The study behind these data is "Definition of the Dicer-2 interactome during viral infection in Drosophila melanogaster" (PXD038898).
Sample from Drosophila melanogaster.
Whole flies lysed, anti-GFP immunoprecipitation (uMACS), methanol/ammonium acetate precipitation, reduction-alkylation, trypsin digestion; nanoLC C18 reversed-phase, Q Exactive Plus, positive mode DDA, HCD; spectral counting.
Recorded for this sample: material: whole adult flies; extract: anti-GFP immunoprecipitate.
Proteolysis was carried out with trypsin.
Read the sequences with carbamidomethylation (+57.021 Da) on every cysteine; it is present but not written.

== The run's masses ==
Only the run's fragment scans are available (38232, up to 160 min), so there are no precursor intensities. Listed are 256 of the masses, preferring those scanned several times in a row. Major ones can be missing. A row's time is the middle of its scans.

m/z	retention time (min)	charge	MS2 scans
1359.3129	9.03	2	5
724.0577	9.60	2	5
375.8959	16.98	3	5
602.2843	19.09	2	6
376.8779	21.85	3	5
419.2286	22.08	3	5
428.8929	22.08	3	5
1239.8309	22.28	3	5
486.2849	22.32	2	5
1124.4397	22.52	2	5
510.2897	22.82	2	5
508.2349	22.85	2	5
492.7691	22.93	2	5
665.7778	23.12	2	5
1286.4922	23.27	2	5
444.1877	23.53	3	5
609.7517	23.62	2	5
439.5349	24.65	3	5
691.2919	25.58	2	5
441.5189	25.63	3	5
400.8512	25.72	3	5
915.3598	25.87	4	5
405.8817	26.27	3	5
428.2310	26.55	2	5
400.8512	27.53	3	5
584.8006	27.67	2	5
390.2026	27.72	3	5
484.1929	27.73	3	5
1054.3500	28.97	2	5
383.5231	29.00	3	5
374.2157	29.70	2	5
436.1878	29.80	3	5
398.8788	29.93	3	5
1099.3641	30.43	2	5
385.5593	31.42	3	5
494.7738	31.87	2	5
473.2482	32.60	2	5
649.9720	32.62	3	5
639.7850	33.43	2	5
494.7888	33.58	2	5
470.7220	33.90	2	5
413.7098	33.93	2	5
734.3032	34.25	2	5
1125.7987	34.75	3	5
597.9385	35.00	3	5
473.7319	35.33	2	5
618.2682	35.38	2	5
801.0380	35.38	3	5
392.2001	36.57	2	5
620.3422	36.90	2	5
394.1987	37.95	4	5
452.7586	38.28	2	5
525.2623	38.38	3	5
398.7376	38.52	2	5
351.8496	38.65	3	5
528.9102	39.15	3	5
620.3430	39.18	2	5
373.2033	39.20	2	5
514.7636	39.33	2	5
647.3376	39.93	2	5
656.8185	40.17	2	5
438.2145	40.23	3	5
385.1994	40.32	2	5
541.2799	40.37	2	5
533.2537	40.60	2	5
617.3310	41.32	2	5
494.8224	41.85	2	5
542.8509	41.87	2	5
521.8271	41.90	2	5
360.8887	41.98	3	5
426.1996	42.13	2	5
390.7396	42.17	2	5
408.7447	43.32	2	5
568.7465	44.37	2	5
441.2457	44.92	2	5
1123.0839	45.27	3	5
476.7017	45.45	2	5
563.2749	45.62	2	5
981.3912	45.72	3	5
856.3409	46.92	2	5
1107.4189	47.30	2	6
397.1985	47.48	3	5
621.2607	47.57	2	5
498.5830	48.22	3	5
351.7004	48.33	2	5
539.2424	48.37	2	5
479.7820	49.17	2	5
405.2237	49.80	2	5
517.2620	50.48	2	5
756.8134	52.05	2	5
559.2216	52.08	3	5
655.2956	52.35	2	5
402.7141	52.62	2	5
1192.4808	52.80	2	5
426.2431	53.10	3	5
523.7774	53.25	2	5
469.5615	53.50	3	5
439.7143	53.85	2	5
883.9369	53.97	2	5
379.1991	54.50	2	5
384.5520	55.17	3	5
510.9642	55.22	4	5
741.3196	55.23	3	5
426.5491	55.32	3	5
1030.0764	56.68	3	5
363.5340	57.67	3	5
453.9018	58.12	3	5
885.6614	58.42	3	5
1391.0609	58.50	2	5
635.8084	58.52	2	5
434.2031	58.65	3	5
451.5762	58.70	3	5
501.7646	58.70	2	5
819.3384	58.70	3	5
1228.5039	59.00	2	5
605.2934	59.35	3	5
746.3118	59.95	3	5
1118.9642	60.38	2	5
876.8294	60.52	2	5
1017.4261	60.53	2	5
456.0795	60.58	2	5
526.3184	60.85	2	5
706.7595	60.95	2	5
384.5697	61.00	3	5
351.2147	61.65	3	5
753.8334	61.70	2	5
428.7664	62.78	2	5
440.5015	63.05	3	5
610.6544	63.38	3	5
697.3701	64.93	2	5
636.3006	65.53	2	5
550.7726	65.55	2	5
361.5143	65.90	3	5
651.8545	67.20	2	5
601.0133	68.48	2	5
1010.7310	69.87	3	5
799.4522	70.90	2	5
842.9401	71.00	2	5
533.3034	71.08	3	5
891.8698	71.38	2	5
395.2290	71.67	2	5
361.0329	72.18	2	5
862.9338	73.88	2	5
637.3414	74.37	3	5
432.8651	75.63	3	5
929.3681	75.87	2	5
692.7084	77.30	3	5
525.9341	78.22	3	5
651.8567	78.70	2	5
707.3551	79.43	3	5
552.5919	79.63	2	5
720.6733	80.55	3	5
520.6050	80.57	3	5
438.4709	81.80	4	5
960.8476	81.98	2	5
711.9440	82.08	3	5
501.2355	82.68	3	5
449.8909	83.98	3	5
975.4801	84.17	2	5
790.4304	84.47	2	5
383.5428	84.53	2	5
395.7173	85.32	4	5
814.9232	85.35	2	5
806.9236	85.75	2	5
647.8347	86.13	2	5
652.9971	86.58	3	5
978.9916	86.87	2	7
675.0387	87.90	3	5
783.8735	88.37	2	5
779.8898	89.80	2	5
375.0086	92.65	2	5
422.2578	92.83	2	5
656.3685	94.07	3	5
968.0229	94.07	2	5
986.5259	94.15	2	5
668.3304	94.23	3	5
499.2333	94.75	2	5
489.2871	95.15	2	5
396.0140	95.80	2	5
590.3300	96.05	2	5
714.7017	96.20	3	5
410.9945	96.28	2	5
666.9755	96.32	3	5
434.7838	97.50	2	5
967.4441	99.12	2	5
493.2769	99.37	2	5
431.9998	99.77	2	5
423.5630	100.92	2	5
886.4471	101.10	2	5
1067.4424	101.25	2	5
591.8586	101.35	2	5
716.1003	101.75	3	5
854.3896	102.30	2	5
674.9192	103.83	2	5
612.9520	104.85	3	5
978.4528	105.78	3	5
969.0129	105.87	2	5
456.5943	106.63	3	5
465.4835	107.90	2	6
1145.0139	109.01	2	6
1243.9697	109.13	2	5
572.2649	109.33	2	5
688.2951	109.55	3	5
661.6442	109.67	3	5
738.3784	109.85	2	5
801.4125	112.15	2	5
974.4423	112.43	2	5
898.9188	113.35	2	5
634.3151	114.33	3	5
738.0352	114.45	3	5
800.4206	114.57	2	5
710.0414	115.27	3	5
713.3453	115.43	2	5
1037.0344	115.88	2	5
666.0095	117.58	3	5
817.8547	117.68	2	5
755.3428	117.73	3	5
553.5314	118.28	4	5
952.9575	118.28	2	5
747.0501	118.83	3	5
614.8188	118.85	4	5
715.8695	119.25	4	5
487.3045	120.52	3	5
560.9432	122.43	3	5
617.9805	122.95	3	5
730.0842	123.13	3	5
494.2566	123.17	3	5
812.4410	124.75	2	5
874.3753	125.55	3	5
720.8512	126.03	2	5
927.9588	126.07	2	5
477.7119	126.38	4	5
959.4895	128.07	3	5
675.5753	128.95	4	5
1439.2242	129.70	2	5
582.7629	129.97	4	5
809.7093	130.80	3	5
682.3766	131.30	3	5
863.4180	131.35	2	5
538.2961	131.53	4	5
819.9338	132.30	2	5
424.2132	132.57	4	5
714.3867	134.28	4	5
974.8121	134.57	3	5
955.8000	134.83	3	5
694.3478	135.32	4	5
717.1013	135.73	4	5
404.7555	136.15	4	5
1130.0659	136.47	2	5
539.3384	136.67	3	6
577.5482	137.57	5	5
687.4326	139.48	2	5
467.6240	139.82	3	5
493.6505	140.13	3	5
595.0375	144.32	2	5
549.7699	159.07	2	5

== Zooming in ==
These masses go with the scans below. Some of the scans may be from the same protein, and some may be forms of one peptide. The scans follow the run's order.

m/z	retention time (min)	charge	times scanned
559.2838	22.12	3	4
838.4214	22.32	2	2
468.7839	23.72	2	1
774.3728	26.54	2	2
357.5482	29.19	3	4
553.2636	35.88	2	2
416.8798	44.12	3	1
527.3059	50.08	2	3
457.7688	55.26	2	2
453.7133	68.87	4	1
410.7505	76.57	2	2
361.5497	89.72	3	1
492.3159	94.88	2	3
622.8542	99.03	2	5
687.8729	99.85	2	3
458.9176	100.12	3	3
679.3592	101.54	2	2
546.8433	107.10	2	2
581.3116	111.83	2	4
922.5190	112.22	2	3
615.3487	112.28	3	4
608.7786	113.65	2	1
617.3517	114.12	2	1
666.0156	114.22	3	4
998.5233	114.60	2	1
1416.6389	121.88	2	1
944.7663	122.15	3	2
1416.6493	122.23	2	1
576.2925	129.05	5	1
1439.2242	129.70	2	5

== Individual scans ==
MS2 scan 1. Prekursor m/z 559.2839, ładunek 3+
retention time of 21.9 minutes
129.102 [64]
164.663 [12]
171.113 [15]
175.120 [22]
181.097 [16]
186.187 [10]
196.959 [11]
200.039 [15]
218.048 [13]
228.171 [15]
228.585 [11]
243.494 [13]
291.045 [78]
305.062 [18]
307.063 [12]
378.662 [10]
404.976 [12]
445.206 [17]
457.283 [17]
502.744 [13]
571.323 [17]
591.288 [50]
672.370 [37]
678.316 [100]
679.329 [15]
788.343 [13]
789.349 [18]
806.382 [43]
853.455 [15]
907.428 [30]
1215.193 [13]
Best candidate: KVSAANTPTQSSSNQR
Certainty: firm, 99%
Fragment annotation:
175.120: y(1)
228.171: b(2)
457.283: b(5)
502.744: y(9)^2
571.323: b(6)
591.288: y(5)
672.370: b(7)
678.316: y(6)
789.349: y(7)-NH3
806.382: y(7)
907.428: y(8)

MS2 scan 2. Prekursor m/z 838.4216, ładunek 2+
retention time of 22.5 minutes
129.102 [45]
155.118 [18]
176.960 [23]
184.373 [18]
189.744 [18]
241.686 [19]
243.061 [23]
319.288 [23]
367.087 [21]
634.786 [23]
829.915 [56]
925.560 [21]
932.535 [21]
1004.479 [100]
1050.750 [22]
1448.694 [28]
Best candidate: KVSAANTPTQSSSNQR
Certainty: tentative, 60%
Runners-up: none of these, tentative, 40%
Fragment annotation:
829.915: precursor-NH3^2
1004.479: y(9)
1448.694: y(14)

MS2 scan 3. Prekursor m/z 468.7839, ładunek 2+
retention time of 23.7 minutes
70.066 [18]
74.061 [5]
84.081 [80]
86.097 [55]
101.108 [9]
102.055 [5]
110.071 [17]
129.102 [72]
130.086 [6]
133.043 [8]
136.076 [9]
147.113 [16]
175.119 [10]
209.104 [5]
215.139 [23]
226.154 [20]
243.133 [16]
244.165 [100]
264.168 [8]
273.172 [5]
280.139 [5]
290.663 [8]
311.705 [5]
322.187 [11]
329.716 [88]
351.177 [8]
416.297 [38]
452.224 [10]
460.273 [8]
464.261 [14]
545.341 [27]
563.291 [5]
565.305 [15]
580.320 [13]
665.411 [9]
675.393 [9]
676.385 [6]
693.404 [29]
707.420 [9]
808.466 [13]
Best candidate: KTAAHAIPK
Certainty: firm, 99%
Fragment annotation:
70.066: immonium P
74.061: immonium T
84.081: immonium K-NH3
86.097: immonium L/I
101.108: a(1)
110.071: immonium H
129.102: y(1)-H2O
130.086: y(1)-NH3
147.113: y(1)
226.154: y(2)-H2O
244.165: y(2)
280.139: AAH internal
290.663: b(6)^2
322.187: HAI internal
351.177: AAHA internal
460.273: precursor-NH3^2
563.291: b(6)-NH3
580.320: b(6)
665.411: a(7)
675.393: b(7)-H2O
693.404: b(7)
707.420: y(7)
808.466: y(8)

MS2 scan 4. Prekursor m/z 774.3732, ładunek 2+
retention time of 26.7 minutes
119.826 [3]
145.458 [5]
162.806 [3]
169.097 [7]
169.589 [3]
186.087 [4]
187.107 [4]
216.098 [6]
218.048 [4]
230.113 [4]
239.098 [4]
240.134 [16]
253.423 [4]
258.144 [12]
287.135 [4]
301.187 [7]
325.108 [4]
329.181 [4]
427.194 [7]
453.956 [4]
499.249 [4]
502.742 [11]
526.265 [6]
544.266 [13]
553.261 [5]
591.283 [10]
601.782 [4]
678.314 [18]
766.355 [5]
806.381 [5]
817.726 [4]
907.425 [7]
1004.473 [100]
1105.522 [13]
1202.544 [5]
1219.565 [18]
Compared with scan 1, this peptide measures about 128.10 Da lighter. The peaks in common include scan 1's y(5), y(6), y(7), y(8) and y(9)^2. Moved by the same mass: that scan's b(5) to 329.181 (b(4) here), b(7) to 544.266 (b(6) here).
Best candidate: VSAANTPTQSSSNQR
Certainty: firm, 99%
Fragment annotation:
169.097: b(2)-H2O
186.087: AN internal
187.107: b(2)
216.098: NT internal
230.113: TQ internal
240.134: b(3)-H2O
258.144: b(3)
287.135: ANT internal
301.187: a(4)
329.181: b(4)
502.742: y(9)^2
526.265: b(6)-H2O
544.266: b(6)
553.261: y(10)^2
591.283: y(5)
678.314: y(6)
806.381: y(7)
907.425: y(8)
1004.473: y(9)
1105.522: y(10)
1202.544: y(11)-NH3
1219.565: y(11)

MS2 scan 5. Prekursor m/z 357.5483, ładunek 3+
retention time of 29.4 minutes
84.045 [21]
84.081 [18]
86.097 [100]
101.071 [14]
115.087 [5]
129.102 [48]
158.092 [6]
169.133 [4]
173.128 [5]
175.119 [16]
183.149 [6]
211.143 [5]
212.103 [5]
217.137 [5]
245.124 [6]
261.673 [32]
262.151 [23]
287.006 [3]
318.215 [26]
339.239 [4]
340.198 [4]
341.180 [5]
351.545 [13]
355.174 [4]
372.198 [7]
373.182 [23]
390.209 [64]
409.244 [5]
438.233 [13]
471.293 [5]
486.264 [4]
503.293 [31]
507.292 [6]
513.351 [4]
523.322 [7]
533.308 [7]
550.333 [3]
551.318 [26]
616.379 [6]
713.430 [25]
Best candidate: QTKPLLQSR
Certainty: firm, 99%
Fragment annotation:
84.045: immonium Q-NH3
84.081: immonium K-NH3
86.097: immonium L/I
101.071: a(1)
158.092: y(1)-NH3
175.119: y(1)
183.149: PL-CO internal
211.143: PL internal
212.103: b(2)-H2O
245.124: y(2)-NH3
262.151: y(2)
339.239: KPL internal
340.198: b(3)-H2O
341.180: b(3)-NH3
351.545: precursor-H2O^3
372.198: y(3)-H2O
373.182: y(3)-NH3
390.209: y(3)
438.233: b(4)-NH3
486.264: y(4)-NH3
503.293: y(4)
550.333: b(5)-H2O
551.318: b(5)-NH3
616.379: y(5)
713.430: y(6)

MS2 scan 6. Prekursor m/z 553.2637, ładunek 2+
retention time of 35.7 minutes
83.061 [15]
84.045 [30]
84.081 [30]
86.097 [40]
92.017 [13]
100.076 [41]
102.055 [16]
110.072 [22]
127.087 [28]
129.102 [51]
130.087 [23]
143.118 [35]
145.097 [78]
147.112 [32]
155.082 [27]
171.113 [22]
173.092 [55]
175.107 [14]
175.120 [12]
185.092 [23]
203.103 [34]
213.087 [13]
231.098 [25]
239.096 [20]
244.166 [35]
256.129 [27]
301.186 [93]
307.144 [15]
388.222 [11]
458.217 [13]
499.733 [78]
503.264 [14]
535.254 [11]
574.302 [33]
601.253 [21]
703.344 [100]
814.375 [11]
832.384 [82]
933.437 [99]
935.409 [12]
Best candidate: ATTEECIGPK
Certainty: firm, 99%
Fragment annotation:
84.045: immonium E-H2O
84.081: immonium K-NH3
86.097: immonium L/I
102.055: immonium E
129.102: y(1)-H2O
130.087: y(1)-NH3
143.118: IG-CO internal
145.097: a(2)
147.112: y(1)
155.082: b(2)-H2O
171.113: IG internal
173.092: b(2)
175.107: TT-CO internal
185.092: TT-H2O internal
203.103: TT internal
213.087: TE-H2O internal
231.098: TE internal
244.166: y(2)
256.129: b(3)-H2O
301.186: y(3)
458.217: y(8)-H2O^2
574.302: y(5)
703.344: y(6)
814.375: y(7)-H2O
832.384: y(7)
933.437: y(8)

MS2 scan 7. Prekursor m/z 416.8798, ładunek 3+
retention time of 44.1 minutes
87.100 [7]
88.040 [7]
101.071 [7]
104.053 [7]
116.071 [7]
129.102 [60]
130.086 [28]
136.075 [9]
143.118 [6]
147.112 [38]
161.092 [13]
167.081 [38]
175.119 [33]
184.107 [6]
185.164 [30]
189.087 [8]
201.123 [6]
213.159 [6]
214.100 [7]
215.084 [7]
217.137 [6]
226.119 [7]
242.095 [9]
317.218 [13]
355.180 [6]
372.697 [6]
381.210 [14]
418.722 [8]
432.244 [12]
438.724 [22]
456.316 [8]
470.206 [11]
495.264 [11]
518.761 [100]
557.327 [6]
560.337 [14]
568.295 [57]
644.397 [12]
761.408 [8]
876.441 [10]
Best candidate: QMLDSNKDGLK
Certainty: firm, 99%
Fragment annotation:
88.040: immonium D
101.071: a(1)
104.053: immonium M
129.102: y(1)-H2O
130.086: y(1)-NH3
147.112: y(1)
242.095: b(2)-H2O
317.218: y(3)
355.180: b(3)-H2O
372.697: y(7)-NH3^2
381.210: y(7)^2
432.244: y(4)
438.724: y(8)^2
470.206: b(4)-H2O
495.264: y(9)^2
560.337: y(5)
761.408: y(7)
876.441: y(8)

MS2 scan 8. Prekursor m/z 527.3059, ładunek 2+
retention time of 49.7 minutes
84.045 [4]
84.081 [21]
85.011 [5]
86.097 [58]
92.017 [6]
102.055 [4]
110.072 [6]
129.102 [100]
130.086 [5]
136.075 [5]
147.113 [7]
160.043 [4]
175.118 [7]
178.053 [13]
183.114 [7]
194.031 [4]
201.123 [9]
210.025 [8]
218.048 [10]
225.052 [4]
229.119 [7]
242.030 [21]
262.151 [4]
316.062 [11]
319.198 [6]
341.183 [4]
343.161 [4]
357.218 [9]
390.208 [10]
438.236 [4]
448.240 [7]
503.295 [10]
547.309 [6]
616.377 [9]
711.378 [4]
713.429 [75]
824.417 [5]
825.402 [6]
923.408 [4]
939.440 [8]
Relative to scan 5, this peptide measures about 17.03 Da lighter. Recurring here: scan 5's y(1), y(2), y(3), y(4), y(5) and y(6).
Best candidate: [Gln->pyro-Glu]-QTKPLLQSR
Certainty: firm, 99%
Fragment annotation:
84.045: a(1)
84.081: immonium K-NH3
86.097: immonium L/I
175.118: y(1)
262.151: y(2)
341.183: b(3)
357.218: y(6)^2
390.208: y(3)
438.236: b(4)
503.295: y(4)
616.377: y(5)
713.429: y(6)

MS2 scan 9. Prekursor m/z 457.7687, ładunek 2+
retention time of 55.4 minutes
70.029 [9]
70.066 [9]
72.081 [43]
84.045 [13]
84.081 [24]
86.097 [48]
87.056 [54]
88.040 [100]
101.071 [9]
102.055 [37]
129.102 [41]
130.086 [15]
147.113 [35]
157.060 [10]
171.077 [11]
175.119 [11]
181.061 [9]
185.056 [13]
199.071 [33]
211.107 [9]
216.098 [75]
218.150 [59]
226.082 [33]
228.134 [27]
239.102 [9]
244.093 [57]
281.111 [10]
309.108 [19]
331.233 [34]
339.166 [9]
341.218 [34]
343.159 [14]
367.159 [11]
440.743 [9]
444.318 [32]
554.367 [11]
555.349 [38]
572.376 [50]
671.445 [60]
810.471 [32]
Best candidate: NEVQLIAK
Certainty: firm, 99%
Fragment annotation:
72.081: immonium V
84.045: immonium E-H2O
84.081: immonium K-NH3
86.097: immonium L/I
87.056: a(1)
101.071: immonium Q
102.055: immonium E
129.102: y(1)-H2O
130.086: y(1)-NH3
147.113: y(1)
216.098: a(2)
218.150: y(2)
226.082: b(2)-H2O
228.134: VQ internal
244.093: b(2)
331.233: y(3)
341.218: VQL internal
343.159: b(3)
444.318: y(4)
555.349: y(5)-NH3
572.376: y(5)
671.445: y(6)

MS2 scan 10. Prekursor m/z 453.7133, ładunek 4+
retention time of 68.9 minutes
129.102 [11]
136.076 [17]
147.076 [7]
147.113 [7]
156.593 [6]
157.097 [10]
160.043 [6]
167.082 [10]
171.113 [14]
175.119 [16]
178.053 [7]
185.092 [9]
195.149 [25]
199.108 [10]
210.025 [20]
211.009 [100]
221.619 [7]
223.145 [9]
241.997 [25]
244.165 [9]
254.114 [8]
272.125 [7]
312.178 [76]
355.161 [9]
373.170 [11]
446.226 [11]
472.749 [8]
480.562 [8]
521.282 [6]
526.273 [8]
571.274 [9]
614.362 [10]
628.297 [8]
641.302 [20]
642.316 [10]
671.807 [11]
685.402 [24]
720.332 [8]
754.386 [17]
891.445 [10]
Best candidate: TPSSPSNSYHIDVDHR
Certainty: firm, 99%
Fragment annotation:
136.076: immonium Y
156.593: y(2)^2
157.097: PS-CO internal
167.082: PS-H2O internal
171.113: a(2)
175.119: y(1)
185.092: PS internal
199.108: b(2)
254.114: PSS-H2O internal
272.125: PSS internal
312.178: y(2)
355.161: b(4)-H2O
373.170: b(4)
446.226: y(7)^2
480.562: y(12)^3
526.273: y(4)
571.274: y(9)^2
628.297: y(10)^2
641.302: y(5)
671.807: y(11)^2
720.332: y(12)^2
754.386: y(6)
891.445: y(7)

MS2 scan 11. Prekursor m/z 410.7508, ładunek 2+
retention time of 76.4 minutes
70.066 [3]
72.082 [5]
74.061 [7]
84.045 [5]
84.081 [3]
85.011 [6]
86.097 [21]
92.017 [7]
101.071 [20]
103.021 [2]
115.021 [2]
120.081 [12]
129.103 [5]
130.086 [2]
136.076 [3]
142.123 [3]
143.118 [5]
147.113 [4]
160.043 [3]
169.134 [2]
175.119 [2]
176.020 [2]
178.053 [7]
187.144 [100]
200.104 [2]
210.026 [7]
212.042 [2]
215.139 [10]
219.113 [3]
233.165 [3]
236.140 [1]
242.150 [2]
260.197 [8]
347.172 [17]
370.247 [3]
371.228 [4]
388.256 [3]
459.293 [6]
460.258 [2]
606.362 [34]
Best candidate: TIFAQLK
Certainty: firm, 99%
Fragment annotation:
74.061: a(1)
84.045: immonium Q-NH3
84.081: immonium K-NH3
86.097: immonium L/I
101.071: immonium Q
120.081: immonium F
129.103: y(1)-H2O
130.086: y(1)-NH3
147.113: y(1)
187.144: a(2)
200.104: AQ internal
215.139: b(2)
219.113: FA internal
242.150: QL internal
260.197: y(2)
347.172: FAQ internal
370.247: y(3)-H2O
371.228: y(3)-NH3
388.256: y(3)
459.293: y(4)
460.258: IFAQ internal
606.362: y(5)

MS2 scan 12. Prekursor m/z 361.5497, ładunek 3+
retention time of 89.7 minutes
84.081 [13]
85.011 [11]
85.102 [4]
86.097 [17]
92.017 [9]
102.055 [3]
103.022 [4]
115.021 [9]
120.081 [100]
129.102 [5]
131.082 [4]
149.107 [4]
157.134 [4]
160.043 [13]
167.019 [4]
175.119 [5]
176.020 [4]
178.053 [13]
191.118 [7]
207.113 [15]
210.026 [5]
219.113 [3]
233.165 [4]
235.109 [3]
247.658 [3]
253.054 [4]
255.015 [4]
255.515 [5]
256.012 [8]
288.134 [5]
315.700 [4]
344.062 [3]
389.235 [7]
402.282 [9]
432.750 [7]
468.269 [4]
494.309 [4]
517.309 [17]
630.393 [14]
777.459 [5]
Best candidate: KAIFEPHLK
Certainty: tentative, 60%
Runners-up: none of these, tentative, 40%
Fragment annotation:
84.081: immonium K-NH3
86.097: immonium L/I
102.055: immonium E
120.081: immonium F
129.102: y(1)-H2O
247.658: y(4)^2
494.309: y(4)
Probably co-isolated: FASFIDKVR/3 at m/z 361.54, with y(1) 175.119, b(2) 219.113, y(3) 402.282, y(4) 517.309, y(5) 630.393, y(6) 777.459

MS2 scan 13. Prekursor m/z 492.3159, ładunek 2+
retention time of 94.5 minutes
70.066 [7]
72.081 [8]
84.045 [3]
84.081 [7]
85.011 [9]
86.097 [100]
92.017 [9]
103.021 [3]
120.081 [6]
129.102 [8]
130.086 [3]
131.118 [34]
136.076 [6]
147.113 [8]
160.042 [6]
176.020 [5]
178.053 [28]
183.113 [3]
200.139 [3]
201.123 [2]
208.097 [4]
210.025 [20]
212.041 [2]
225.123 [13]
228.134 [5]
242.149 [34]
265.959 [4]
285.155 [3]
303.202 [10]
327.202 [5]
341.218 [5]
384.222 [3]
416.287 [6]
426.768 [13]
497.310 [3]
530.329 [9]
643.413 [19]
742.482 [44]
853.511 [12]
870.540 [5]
Best candidate: LQVLNLGVK
Certainty: firm, 99%
Fragment annotation:
72.081: immonium V
84.045: immonium Q-NH3
84.081: immonium K-NH3
86.097: immonium L/I
129.102: y(1)-H2O
130.086: y(1)-NH3
147.113: y(1)
200.139: QV-CO internal
225.123: b(2)-NH3
228.134: QV internal
242.149: b(2)
285.155: NLG internal
303.202: y(3)
327.202: VLN internal
341.218: b(3)
384.222: NLGV internal
416.287: y(4)
530.329: y(5)
643.413: y(6)
742.482: y(7)
853.511: y(8)-NH3
870.540: y(8)

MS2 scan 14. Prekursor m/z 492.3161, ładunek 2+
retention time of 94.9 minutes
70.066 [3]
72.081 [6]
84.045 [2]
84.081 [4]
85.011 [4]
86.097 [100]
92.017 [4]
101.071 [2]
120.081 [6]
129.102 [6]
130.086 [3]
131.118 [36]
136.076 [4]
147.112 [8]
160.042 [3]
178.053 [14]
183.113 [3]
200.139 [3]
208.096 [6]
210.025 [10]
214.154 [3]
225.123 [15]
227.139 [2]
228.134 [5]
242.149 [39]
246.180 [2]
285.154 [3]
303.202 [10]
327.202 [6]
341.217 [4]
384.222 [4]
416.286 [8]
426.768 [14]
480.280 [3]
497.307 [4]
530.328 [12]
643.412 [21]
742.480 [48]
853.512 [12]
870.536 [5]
Same precursor as scan 13 and at about the same time. The peaks in common include scan 13's b(3), y(1), y(3), y(4), y(5), y(6), y(7) and y(8).
Best candidate: LQVLNLGVK
Certainty: firm, 99%
Fragment annotation:
72.081: immonium V
84.045: immonium Q-NH3
84.081: immonium K-NH3
86.097: immonium L/I
101.071: immonium Q
129.102: y(1)-H2O
130.086: y(1)-NH3
147.112: y(1)
200.139: QV-CO internal
214.154: a(2)
225.123: b(2)-NH3
228.134: QV internal
242.149: b(2)
246.180: y(2)
285.154: NLG internal
303.202: y(3)
327.202: VLN internal
341.217: b(3)
384.222: NLGV internal
416.286: y(4)
530.328: y(5)
643.412: y(6)
742.480: y(7)
853.512: y(8)-NH3
870.536: y(8)

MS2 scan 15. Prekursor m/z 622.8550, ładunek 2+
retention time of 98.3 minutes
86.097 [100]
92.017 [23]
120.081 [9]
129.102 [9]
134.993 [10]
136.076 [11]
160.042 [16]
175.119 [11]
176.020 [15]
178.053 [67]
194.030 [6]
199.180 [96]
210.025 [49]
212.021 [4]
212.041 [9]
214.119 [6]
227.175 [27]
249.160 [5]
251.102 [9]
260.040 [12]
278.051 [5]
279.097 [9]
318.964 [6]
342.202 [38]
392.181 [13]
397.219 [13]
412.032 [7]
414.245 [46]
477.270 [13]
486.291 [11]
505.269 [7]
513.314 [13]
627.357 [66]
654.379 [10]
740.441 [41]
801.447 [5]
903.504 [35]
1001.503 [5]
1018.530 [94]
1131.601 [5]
Best candidate: LIDYINVPAAR
Certainty: firm, 99%
Fragment annotation:
86.097: immonium L/I
136.076: immonium Y
175.119: y(1)
199.180: a(2)
214.119: NV internal
227.175: b(2)
251.102: DY-CO internal
279.097: DY internal
342.202: b(3)
392.181: IDY internal
397.219: y(4)-NH3
414.245: y(4)
477.270: a(4)
505.269: b(4)
513.314: y(5)
627.357: y(6)
740.441: y(7)
903.504: y(8)
1001.503: y(9)-NH3
1018.530: y(9)

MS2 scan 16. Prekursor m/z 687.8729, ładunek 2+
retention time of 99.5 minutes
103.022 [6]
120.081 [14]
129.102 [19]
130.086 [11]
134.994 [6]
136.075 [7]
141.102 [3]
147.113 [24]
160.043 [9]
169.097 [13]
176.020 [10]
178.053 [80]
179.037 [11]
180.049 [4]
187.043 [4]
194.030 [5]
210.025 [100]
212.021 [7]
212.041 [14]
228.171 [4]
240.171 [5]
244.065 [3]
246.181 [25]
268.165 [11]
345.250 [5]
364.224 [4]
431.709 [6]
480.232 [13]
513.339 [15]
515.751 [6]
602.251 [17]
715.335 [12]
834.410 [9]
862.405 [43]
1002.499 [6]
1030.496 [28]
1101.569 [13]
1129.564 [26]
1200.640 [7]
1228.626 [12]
Best candidate: GRDASDLFPAVVK
Certainty: firm, 99%
Fragment annotation:
120.081: immonium F
129.102: y(1)-H2O
130.086: y(1)-NH3
141.102: PA-CO internal
147.113: y(1)
169.097: PA internal
228.171: y(2)-H2O
246.181: y(2)
268.165: PAV internal
345.250: y(3)
431.709: b(8)^2
480.232: b(9)^2
513.339: y(5)
515.751: b(10)^2
602.251: b(6)
715.335: b(7)
834.410: a(8)
862.405: b(8)
1002.499: a(10)
1030.496: b(10)
1101.569: a(11)
1129.564: b(11)
1200.640: a(12)
1228.626: b(12)

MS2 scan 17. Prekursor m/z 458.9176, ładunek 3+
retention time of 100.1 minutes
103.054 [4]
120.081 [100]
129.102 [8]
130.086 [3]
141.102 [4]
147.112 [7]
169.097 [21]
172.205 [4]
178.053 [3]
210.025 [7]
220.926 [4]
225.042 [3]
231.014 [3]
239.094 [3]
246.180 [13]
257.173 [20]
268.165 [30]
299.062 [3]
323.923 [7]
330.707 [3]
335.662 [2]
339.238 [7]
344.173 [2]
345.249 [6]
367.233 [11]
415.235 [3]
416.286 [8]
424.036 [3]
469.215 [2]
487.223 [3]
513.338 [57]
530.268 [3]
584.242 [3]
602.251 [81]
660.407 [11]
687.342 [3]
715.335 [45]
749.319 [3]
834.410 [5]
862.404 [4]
The same neutral mass as scan 16, in a different charge state. The peaks in common include scan 16's b(6), b(7), b(8), y(1), y(2), y(3) and y(5).
Best candidate: GRDASDLFPAVVK
Certainty: firm, 99%
Fragment annotation:
120.081: immonium F
129.102: y(1)-H2O
130.086: y(1)-NH3
141.102: PA-CO internal
147.112: y(1)
169.097: PA internal
246.180: y(2)
257.173: y(5)^2
268.165: PAV internal
330.707: y(6)^2
345.249: y(3)
367.233: PAVV internal
415.235: FPAV internal
416.286: y(4)
469.215: b(5)-H2O
487.223: b(5)
513.338: y(5)
584.242: b(6)-H2O
602.251: b(6)
660.407: y(6)
687.342: a(7)
715.335: b(7)
834.410: a(8)
862.404: b(8)

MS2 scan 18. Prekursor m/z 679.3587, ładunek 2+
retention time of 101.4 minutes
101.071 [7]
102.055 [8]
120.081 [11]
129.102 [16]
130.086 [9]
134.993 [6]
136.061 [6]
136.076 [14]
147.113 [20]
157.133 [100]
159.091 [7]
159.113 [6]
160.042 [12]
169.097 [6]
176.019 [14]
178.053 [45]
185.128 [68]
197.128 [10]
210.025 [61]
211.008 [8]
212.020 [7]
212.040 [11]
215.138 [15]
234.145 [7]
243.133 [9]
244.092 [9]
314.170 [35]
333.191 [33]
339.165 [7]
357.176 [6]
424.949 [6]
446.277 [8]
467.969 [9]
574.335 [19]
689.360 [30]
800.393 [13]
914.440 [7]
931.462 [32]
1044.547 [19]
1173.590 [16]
Best candidate: AIELNQN[Deamidated]GAIWK
Certainty: firm, 99%
Fragment annotation:
101.071: immonium Q
102.055: immonium E
129.102: y(1)-H2O
130.086: y(1)-NH3
147.113: y(1)
157.133: a(2)
159.091: immonium W
185.128: b(2)
215.138: IE-CO internal
243.133: IE internal
244.092: QN[Deamidated] internal
314.170: b(3)
333.191: y(2)
339.165: ELN-H2O internal
357.176: ELN internal
446.277: y(3)
574.335: y(5)
689.360: y(6)
800.393: y(7)-NH3
914.440: y(8)-NH3
931.462: y(8)
1044.547: y(9)
1173.590: y(10)

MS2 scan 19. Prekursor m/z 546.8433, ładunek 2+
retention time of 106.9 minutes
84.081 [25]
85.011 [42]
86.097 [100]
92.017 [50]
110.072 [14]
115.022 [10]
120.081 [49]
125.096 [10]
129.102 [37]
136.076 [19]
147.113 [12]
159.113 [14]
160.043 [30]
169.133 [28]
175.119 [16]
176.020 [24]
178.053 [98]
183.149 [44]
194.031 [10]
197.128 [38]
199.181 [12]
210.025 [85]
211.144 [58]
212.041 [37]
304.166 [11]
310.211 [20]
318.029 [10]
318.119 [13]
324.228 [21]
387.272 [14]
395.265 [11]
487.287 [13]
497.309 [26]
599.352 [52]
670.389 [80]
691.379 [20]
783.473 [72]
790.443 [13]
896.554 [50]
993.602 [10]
Best candidate: VPLIAPDVLR
Certainty: firm, 99%
Fragment annotation:
86.097: immonium L/I
169.133: a(2)
175.119: y(1)
197.128: b(2)
310.211: b(3)
324.228: PLI internal
387.272: y(3)
395.265: PLIA internal
497.309: y(9)^2
599.352: y(5)
670.389: y(6)
783.473: y(7)
896.554: y(8)
993.602: y(9)

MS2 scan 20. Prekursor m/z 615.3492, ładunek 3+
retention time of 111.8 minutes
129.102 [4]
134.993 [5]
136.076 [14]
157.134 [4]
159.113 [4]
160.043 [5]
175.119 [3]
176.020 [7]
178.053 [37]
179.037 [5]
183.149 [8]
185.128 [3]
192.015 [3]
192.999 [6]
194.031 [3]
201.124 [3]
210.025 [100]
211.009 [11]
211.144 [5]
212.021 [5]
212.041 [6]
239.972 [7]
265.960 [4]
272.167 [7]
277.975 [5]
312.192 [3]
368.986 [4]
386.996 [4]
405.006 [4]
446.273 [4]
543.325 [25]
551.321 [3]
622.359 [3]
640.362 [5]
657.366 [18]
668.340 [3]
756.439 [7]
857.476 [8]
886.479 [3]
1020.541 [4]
Best candidate: LAPITGVTAYTVNPGITR
Certainty: good, 90%
Fragment annotation:
136.076: immonium Y
157.134: a(2)
175.119: y(1)
185.128: b(2)
272.167: y(5)^2
312.192: PIT internal
446.273: y(4)
543.325: y(5)
657.366: y(6)
756.439: y(7)
857.476: y(8)
1020.541: y(9)

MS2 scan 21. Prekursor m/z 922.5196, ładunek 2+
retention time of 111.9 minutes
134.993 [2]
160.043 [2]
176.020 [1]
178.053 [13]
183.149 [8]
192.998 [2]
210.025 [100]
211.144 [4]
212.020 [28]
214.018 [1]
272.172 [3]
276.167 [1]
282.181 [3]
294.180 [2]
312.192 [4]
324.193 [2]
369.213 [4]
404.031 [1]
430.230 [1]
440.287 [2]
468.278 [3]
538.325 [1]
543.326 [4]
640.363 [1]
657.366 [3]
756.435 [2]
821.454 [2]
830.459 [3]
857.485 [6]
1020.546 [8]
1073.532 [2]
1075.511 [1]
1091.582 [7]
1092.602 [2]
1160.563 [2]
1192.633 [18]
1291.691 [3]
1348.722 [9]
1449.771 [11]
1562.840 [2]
The same neutral mass as scan 20, in a different charge state and at about the same time. Shared peaks include scan 20's y(5), y(6), y(7), y(8) and y(9).
Best candidate: LAPITGVTAYTVNPGITR
Certainty: firm, 99%
Fragment annotation:
276.167: y(2)
282.181: b(3)
294.180: PIT-H2O internal
312.192: PIT internal
369.213: PITG internal
468.278: PITGV internal
543.326: y(5)
657.366: y(6)
756.435: y(7)
821.454: y(16)-H2O^2
830.459: y(16)^2
857.485: y(8)
1020.546: y(9)
1091.582: y(10)
1192.633: y(11)
1291.691: y(12)
1348.722: y(13)
1449.771: y(14)
1562.840: y(15)

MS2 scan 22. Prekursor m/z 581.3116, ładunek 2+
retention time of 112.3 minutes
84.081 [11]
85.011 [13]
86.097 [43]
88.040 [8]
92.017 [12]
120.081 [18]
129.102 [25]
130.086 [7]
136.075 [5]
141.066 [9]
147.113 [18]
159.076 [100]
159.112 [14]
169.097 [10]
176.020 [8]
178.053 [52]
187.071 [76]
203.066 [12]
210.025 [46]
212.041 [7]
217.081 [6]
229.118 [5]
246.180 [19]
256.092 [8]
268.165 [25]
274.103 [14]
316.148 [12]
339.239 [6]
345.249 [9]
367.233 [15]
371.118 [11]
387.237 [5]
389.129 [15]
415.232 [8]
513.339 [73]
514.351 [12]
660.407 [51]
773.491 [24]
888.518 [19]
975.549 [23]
Compared with scan 17, the neutral mass is about 213.12 Da lighter. Shared peaks include scan 17's y(1), y(2), y(3), y(5) and y(6). Moved by the same mass: that scan's b(5) to 274.103 (b(3) here), b(6) to 389.129 (b(4) here).
Best candidate: DASDLFPAVVK
Certainty: firm, 99%
Fragment annotation:
84.081: immonium K-NH3
86.097: immonium L/I
88.040: a(1)
120.081: immonium F
129.102: y(1)-H2O
130.086: y(1)-NH3
147.113: y(1)
159.076: a(2)
169.097: PA internal
187.071: b(2)
203.066: SD internal
229.118: DL internal
246.180: y(2)
256.092: b(3)-H2O
268.165: PAV internal
274.103: b(3)
316.148: SDL internal
345.249: y(3)
367.233: PAVV internal
371.118: b(4)-H2O
389.129: b(4)
415.232: FPAV internal
513.339: y(5)
660.407: y(6)
773.491: y(7)
888.518: y(8)
975.549: y(9)

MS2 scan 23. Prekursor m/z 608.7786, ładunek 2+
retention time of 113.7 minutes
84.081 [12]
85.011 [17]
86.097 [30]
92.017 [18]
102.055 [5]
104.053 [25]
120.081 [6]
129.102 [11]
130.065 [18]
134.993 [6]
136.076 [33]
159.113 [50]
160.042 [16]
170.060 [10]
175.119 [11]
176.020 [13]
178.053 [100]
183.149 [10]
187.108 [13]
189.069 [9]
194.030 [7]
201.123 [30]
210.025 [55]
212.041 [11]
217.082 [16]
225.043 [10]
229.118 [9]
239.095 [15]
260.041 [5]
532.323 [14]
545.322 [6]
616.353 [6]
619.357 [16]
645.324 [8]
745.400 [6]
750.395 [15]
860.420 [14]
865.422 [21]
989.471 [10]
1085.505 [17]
Best candidate: MGYDMSPFIR
Certainty: firm, 99%
Fragment annotation:
86.097: immonium L/I
104.053: immonium M
120.081: immonium F
136.076: immonium Y
175.119: y(1)
189.069: b(2)
532.323: y(4)
619.357: y(5)
750.395: y(6)
865.422: y(7)
1085.505: y(9)
Probably co-isolated: DLEDEAAWIR/2 at m/z 609.29, with b(2) 229.118, y(4) 545.322, y(5) 616.353, y(6) 745.400, y(7) 860.420, y(8) 989.471

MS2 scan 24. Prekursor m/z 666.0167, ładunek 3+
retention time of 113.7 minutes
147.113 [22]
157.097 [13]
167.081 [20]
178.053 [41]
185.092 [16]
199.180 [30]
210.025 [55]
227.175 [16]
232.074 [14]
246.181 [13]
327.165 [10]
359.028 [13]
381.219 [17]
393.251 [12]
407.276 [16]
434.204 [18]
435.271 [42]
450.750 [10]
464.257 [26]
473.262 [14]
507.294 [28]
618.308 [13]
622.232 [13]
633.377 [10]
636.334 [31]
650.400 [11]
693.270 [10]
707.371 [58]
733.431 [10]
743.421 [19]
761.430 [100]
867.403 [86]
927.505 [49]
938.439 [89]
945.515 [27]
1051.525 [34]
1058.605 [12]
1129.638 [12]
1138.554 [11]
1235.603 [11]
Best candidate: LLAHPTQPSLACAENFVK
Certainty: firm, 99%
Fragment annotation:
147.113: y(1)
157.097: PS-CO internal
167.081: PS-H2O internal
185.092: PS internal
199.180: a(2)
227.175: b(2)
232.074: AC internal
246.181: y(2)
327.165: PTQ internal
381.219: b(7)^2
393.251: y(3)
407.276: a(4)
434.204: y(7)^2
435.271: b(4)
464.257: b(9)-H2O^2
473.262: b(9)^2
507.294: y(4)
618.308: y(11)^2
633.377: b(6)
636.334: y(5)
707.371: y(6)
733.431: a(7)
743.421: b(7)-H2O
761.430: b(7)
867.403: y(7)
927.505: b(9)-H2O
938.439: y(8)
945.515: b(9)
1051.525: y(9)
1058.605: b(10)
1129.638: b(11)
1138.554: y(10)
1235.603: y(11)

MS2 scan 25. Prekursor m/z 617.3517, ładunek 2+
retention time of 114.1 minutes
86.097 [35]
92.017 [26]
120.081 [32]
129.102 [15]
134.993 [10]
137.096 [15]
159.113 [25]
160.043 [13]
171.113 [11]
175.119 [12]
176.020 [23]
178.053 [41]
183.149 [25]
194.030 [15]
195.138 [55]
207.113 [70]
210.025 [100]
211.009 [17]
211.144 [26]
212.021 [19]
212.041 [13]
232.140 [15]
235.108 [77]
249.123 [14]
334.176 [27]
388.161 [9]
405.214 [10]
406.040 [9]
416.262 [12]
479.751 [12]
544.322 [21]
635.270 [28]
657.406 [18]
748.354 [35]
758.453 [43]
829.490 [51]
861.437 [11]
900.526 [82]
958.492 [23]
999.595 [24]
Best candidate: SFVAATIQAIGR
Certainty: firm, 99%
Fragment annotation:
86.097: immonium L/I
120.081: immonium F
171.113: VA internal
175.119: y(1)
207.113: a(2)
232.140: y(2)
235.108: b(2)
334.176: b(3)
405.214: b(4)
416.262: y(4)
544.322: y(5)
657.406: y(6)
758.453: y(7)
829.490: y(8)
900.526: y(9)
999.595: y(10)
Probably co-isolated: FEPLIGGCWR/2 at m/z 617.81, with y(5) 635.270, y(6) 748.354, y(7) 861.437, y(8) 958.492

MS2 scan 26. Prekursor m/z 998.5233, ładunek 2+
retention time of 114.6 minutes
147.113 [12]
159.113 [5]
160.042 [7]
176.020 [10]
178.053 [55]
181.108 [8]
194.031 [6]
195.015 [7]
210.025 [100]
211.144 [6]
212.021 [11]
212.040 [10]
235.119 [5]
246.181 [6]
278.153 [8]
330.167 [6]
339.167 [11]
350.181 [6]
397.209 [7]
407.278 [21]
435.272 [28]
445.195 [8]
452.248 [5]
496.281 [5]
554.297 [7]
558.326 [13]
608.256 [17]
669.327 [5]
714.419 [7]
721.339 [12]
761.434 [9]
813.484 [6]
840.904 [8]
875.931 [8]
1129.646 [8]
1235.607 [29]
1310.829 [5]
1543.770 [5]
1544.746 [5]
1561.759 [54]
The same neutral mass as scan 24, at another charge. The peaks in common include that scan's b(4), b(7), b(11), y(1), y(2) and y(11).
Best candidate: LLAHPTQPSLACAENFVK
Certainty: good, 90%
Fragment annotation:
147.113: y(1)
246.181: y(2)
407.278: a(4)
435.272: b(4)
761.434: b(7)
840.904: y(15)-H2O^2
875.931: b(16)^2
1129.646: b(11)
1235.607: y(11)
1543.770: y(14)-H2O
1544.746: y(14)-NH3
1561.759: y(14)

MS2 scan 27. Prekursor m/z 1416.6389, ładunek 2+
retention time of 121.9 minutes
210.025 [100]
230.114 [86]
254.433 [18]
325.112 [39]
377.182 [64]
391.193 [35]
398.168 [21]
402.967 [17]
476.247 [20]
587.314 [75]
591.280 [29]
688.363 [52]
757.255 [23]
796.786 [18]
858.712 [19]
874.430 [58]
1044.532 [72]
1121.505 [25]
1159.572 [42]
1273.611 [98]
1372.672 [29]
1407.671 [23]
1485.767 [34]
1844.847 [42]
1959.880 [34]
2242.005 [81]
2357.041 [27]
Best candidate: TQFVDPNADDEDLVNDGLGETPVSER
Certainty: firm, 99%
Fragment annotation:
230.114: b(2)
377.182: b(3)
391.193: y(3)
398.168: DPNA internal
476.247: b(4)
587.314: y(5)
591.280: b(5)
688.363: y(6)
874.430: y(8)
1044.532: y(10)
1121.505: y(21)^2
1159.572: y(11)
1273.611: y(12)
1372.672: y(13)
1485.767: y(14)
1844.847: y(17)
1959.880: y(18)
2242.005: y(21)
2357.041: y(22)

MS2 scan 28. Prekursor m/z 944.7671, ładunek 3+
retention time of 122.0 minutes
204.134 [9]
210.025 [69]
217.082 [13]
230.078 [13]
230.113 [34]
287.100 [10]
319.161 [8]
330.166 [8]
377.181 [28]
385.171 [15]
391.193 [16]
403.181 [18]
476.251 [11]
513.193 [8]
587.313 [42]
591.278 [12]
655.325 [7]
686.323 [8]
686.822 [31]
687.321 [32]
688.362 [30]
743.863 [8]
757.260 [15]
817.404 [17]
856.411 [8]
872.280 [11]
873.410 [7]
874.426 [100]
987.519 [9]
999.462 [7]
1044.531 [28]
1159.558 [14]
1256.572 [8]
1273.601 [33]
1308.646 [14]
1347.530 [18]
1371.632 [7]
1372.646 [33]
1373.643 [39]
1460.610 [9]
Same neutral mass as scan 27, at another charge and at about the same time. Recurring here: that scan's b(5), y(3), y(5), y(6), y(8), y(10), y(11) and y(12).
Best candidate: TQFVDPNADDEDLVNDGLGETPVSER
Certainty: firm, 99%
Fragment annotation:
217.082: SE internal
230.078: ND internal
230.113: b(2)
287.100: NDG internal
377.181: b(3)
385.171: GETP internal
391.193: y(3)
476.251: b(4)
513.193: PNADD internal
587.313: y(5)
591.278: b(5)
688.362: y(6)
817.404: y(7)
856.411: y(8)-H2O
873.410: b(8)
874.426: y(8)
1044.531: y(10)
1159.558: y(11)
1256.572: y(12)-NH3
1273.601: y(12)
1347.530: b(12)
1460.610: b(13)

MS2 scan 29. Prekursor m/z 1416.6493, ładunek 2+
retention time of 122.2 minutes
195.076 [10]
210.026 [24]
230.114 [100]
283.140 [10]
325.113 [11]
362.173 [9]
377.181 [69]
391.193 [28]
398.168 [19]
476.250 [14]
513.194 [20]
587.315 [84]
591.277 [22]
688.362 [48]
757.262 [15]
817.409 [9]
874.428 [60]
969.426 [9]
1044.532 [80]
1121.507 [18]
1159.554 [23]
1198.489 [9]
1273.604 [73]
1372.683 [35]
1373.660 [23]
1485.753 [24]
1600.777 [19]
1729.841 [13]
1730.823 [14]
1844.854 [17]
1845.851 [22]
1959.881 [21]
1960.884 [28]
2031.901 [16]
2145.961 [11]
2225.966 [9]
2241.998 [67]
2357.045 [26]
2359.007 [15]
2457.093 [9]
The same neutral mass as scan 28, in a different charge state and at about the same time. Recurring here: scan 28's y(3), y(5), y(6), y(7), y(8), y(10), y(11) and y(12).
Best candidate: TQFVDPNADDEDLVNDGLGETPVSER
Certainty: firm, 99%
Fragment annotation:
230.114: b(2)
283.140: PNA internal
362.173: FVD internal
377.181: b(3)
391.193: y(3)
398.168: DPNA internal
476.250: b(4)
513.194: PNADD internal
587.315: y(5)
591.277: b(5)
688.362: y(6)
817.409: y(7)
874.428: y(8)
1044.532: y(10)
1121.507: y(21)^2
1159.554: y(11)
1273.604: y(12)
1372.683: y(13)
1485.753: y(14)
1600.777: y(15)
1729.841: y(16)
1844.854: y(17)
1845.851: y(17) M+1
1959.881: y(18)
1960.884: y(18) M+1
2241.998: y(21)
2357.045: y(22)

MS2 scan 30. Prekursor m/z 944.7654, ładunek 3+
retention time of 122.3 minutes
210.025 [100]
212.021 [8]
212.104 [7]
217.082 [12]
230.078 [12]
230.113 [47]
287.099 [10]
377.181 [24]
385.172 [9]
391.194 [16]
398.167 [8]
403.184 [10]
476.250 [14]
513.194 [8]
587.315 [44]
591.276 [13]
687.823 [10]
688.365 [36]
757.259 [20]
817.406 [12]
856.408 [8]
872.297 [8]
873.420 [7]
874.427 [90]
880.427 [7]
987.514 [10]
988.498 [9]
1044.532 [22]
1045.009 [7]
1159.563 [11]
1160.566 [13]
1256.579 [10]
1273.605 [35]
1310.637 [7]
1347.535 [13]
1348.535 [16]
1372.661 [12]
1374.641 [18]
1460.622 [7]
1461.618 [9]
The same precursor as scan 28 and at about the same time. Shared peaks include that scan's y(3), y(5), y(6), y(7), y(8), y(10), y(11) and y(12).
Best candidate: TQFVDPNADDEDLVNDGLGETPVSER
Certainty: firm, 99%
Fragment annotation:
212.104: b(2)-H2O
217.082: SE internal
230.078: ND internal
230.113: b(2)
287.099: NDG internal
377.181: b(3)
385.172: GETP internal
391.194: y(3)
398.167: DPNA internal
476.250: b(4)
513.194: PNADD internal
587.315: y(5)
591.276: b(5)
688.365: y(6)
817.406: y(7)
856.408: y(8)-H2O
873.420: b(8)
874.427: y(8)
987.514: y(9)
1044.532: y(10)
1159.563: y(11)
1160.566: y(11) M+1
1256.579: y(12)-NH3
1273.605: y(12)
1347.535: b(12)
1348.535: b(12) M+1
1372.661: y(13)
1460.622: b(13)
1461.618: b(13) M+1

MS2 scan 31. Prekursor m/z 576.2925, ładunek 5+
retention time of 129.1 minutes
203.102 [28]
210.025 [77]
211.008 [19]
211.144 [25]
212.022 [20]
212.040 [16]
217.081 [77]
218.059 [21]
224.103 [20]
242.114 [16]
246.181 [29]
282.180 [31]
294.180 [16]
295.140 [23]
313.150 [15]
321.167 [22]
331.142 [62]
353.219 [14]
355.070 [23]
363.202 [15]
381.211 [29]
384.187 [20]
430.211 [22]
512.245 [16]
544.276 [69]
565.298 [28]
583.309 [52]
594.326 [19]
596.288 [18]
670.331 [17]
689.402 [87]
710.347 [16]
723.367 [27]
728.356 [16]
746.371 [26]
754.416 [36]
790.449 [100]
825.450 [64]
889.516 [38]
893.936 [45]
Best candidate: TTPPSVYPLAPGSAAQTN[Deamidated]SM[Oxidation]VTLGCLVK
Certainty: tentative, 45%
Runners-up: TTPPSVYPLAP[Oxidation]GSAAQTN[Deamidated]SMVTLGCLVK, speculative, 30%; TTPPSVYPLAPGSAAQ[Deamidated]TNSM[Oxidation]VTLGCLVK, speculative, 5%; none of these, speculative, 20%
The doubt is over which residue is modified.
Fragment annotation (top candidate):
203.102: b(2)
224.103: PGS-H2O internal
242.114: PGS internal
246.181: y(2)
282.180: PLA internal
313.150: APGS internal
331.142: LGC internal
381.211: PPSV internal
384.187: PGSAA internal
430.211: GCLV internal
512.245: PGSAAQ internal
544.276: PPSVY internal
565.298: b(6)-H2O
583.309: b(6)
670.331: y(12)^2
689.402: y(6)
728.356: b(7)-H2O
746.371: b(7)
790.449: y(7)
889.516: y(8)

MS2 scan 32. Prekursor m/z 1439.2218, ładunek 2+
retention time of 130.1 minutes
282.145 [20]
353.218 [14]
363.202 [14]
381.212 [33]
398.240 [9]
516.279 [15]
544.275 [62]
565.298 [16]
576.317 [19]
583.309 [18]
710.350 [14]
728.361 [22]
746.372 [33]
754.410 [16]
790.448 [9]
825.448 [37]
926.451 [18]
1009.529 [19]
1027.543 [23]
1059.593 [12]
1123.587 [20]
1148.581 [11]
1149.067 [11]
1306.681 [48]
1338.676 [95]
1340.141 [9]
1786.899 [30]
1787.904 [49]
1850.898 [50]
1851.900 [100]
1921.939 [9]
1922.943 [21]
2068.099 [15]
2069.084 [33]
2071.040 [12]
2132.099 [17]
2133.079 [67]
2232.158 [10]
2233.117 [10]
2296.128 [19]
Best candidate: TTPPSVYPLAPGSAAQ[Deamidated]TNSM[Oxidation]VTLGCLVK
Certainty: fair, 75%
Runners-up: TTPPSVYPLAPGSAAQTN[Deamidated]SM[Oxidation]VTLGCLVK, speculative, 5%; none of these, speculative, 20%
The doubt is over which residue is modified.
Fragment annotation (top candidate):
282.145: b(3)-H2O
381.212: PPSV internal
544.275: PPSVY internal
565.298: b(6)-H2O
576.317: y(5)
583.309: b(6)
728.361: b(7)-H2O
746.372: b(7)
790.448: y(7)
1009.529: b(10)-H2O
1027.543: b(10)
1059.593: y(10)-CH4SO
1123.587: y(10)
1338.676: y(12)
1786.899: y(18)-CH4SO
1787.904: y(18)-CH4SO M+1
1850.898: y(18)
1851.900: y(18) M+1
1921.939: y(19)

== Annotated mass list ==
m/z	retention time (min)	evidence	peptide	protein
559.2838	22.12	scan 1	KVSAANTPTQSSSNQR	lap-RB
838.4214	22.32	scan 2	KVSAANTPTQSSSNQR (uncertain)	lap-RB, if the peptide is right
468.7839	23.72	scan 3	KTAAHAIPK	rb-RA
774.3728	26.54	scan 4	VSAANTPTQSSSNQR	lap-RB
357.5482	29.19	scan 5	QTKPLLQSR	rb-RA
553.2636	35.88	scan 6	ATTEECIGPK	lap-RB
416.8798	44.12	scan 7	QMLDSNKDGLK	rb-RA
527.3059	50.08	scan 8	[Gln->pyro-Glu]-QTKPLLQSR	rb-RA
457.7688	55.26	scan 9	NEVQLIAK	rb-RA
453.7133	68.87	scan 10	TPSSPSNSYHIDVDHR	rb-RA
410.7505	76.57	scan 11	TIFAQLK	Adh
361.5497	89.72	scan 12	KAIFEPHLK (uncertain)	rb-RA, if the peptide is right
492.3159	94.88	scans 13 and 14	LQVLNLGVK	rb-RA
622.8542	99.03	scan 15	LIDYINVPAAR	rb-RA
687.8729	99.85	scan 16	GRDASDLFPAVVK	rb-RA
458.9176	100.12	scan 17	GRDASDLFPAVVK	rb-RA
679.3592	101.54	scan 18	AIELNQN[Deamidated]GAIWK	Adh
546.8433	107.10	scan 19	VPLIAPDVLR	rb-RA
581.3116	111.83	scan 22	DASDLFPAVVK	rb-RA
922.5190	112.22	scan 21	LAPITGVTAYTVNPGITR	Adh
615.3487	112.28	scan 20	LAPITGVTAYTVNPGITR	Adh
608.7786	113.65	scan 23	MGYDMSPFIR	lap-RB
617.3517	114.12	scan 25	SFVAATIQAIGR	rb-RA
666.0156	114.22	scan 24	LLAHPTQPSLACAENFVK	Adh
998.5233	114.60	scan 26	LLAHPTQPSLACAENFVK	Adh
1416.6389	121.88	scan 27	TQFVDPNADDEDLVNDGLGETPVSER	rb-RA
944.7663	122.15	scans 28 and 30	TQFVDPNADDEDLVNDGLGETPVSER	rb-RA
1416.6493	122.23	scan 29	TQFVDPNADDEDLVNDGLGETPVSER	rb-RA
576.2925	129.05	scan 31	TTPPSVYPLAPGSAAQTN[Deamidated]SM[Oxidation]VTLGCLVK (only a guess)	-
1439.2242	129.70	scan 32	TTPPSVYPLAPGSAAQ[Deamidated]TNSM[Oxidation]VTLGCLVK (site uncertain)	-

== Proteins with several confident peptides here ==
- Scans 1, 4, 6 and 23: 4 peptides of MIP05850p (lap-RB, C1C3H4). These scans cover residues 25-34, 123-132 and 297-312 of its 752 residues. Scan 2 may belong here too.
- Scans 3, 5, 7, 8, 9, 10, 13, 14, 15, 16, 17, 19, 22, 25, 27, 28, 29 and 30: 12 peptides of AP-3 complex subunit beta (rb-RA, A0A0C5K8A6). These scans cover residues 50-60, 74-86, 169-177, 255-280, 319-334, 339-347, 366-373, 455-466, 522-532, 546-555 and 570-578 of its 1178 residues. Scan 12 may belong here too.
- Scans 11, 18, 20, 21, 24 and 26: 4 peptides of Alcohol dehydrogenase (Adh, P00334). These scans cover residues 79-85, 170-187 and 208-237 of its 256 residues.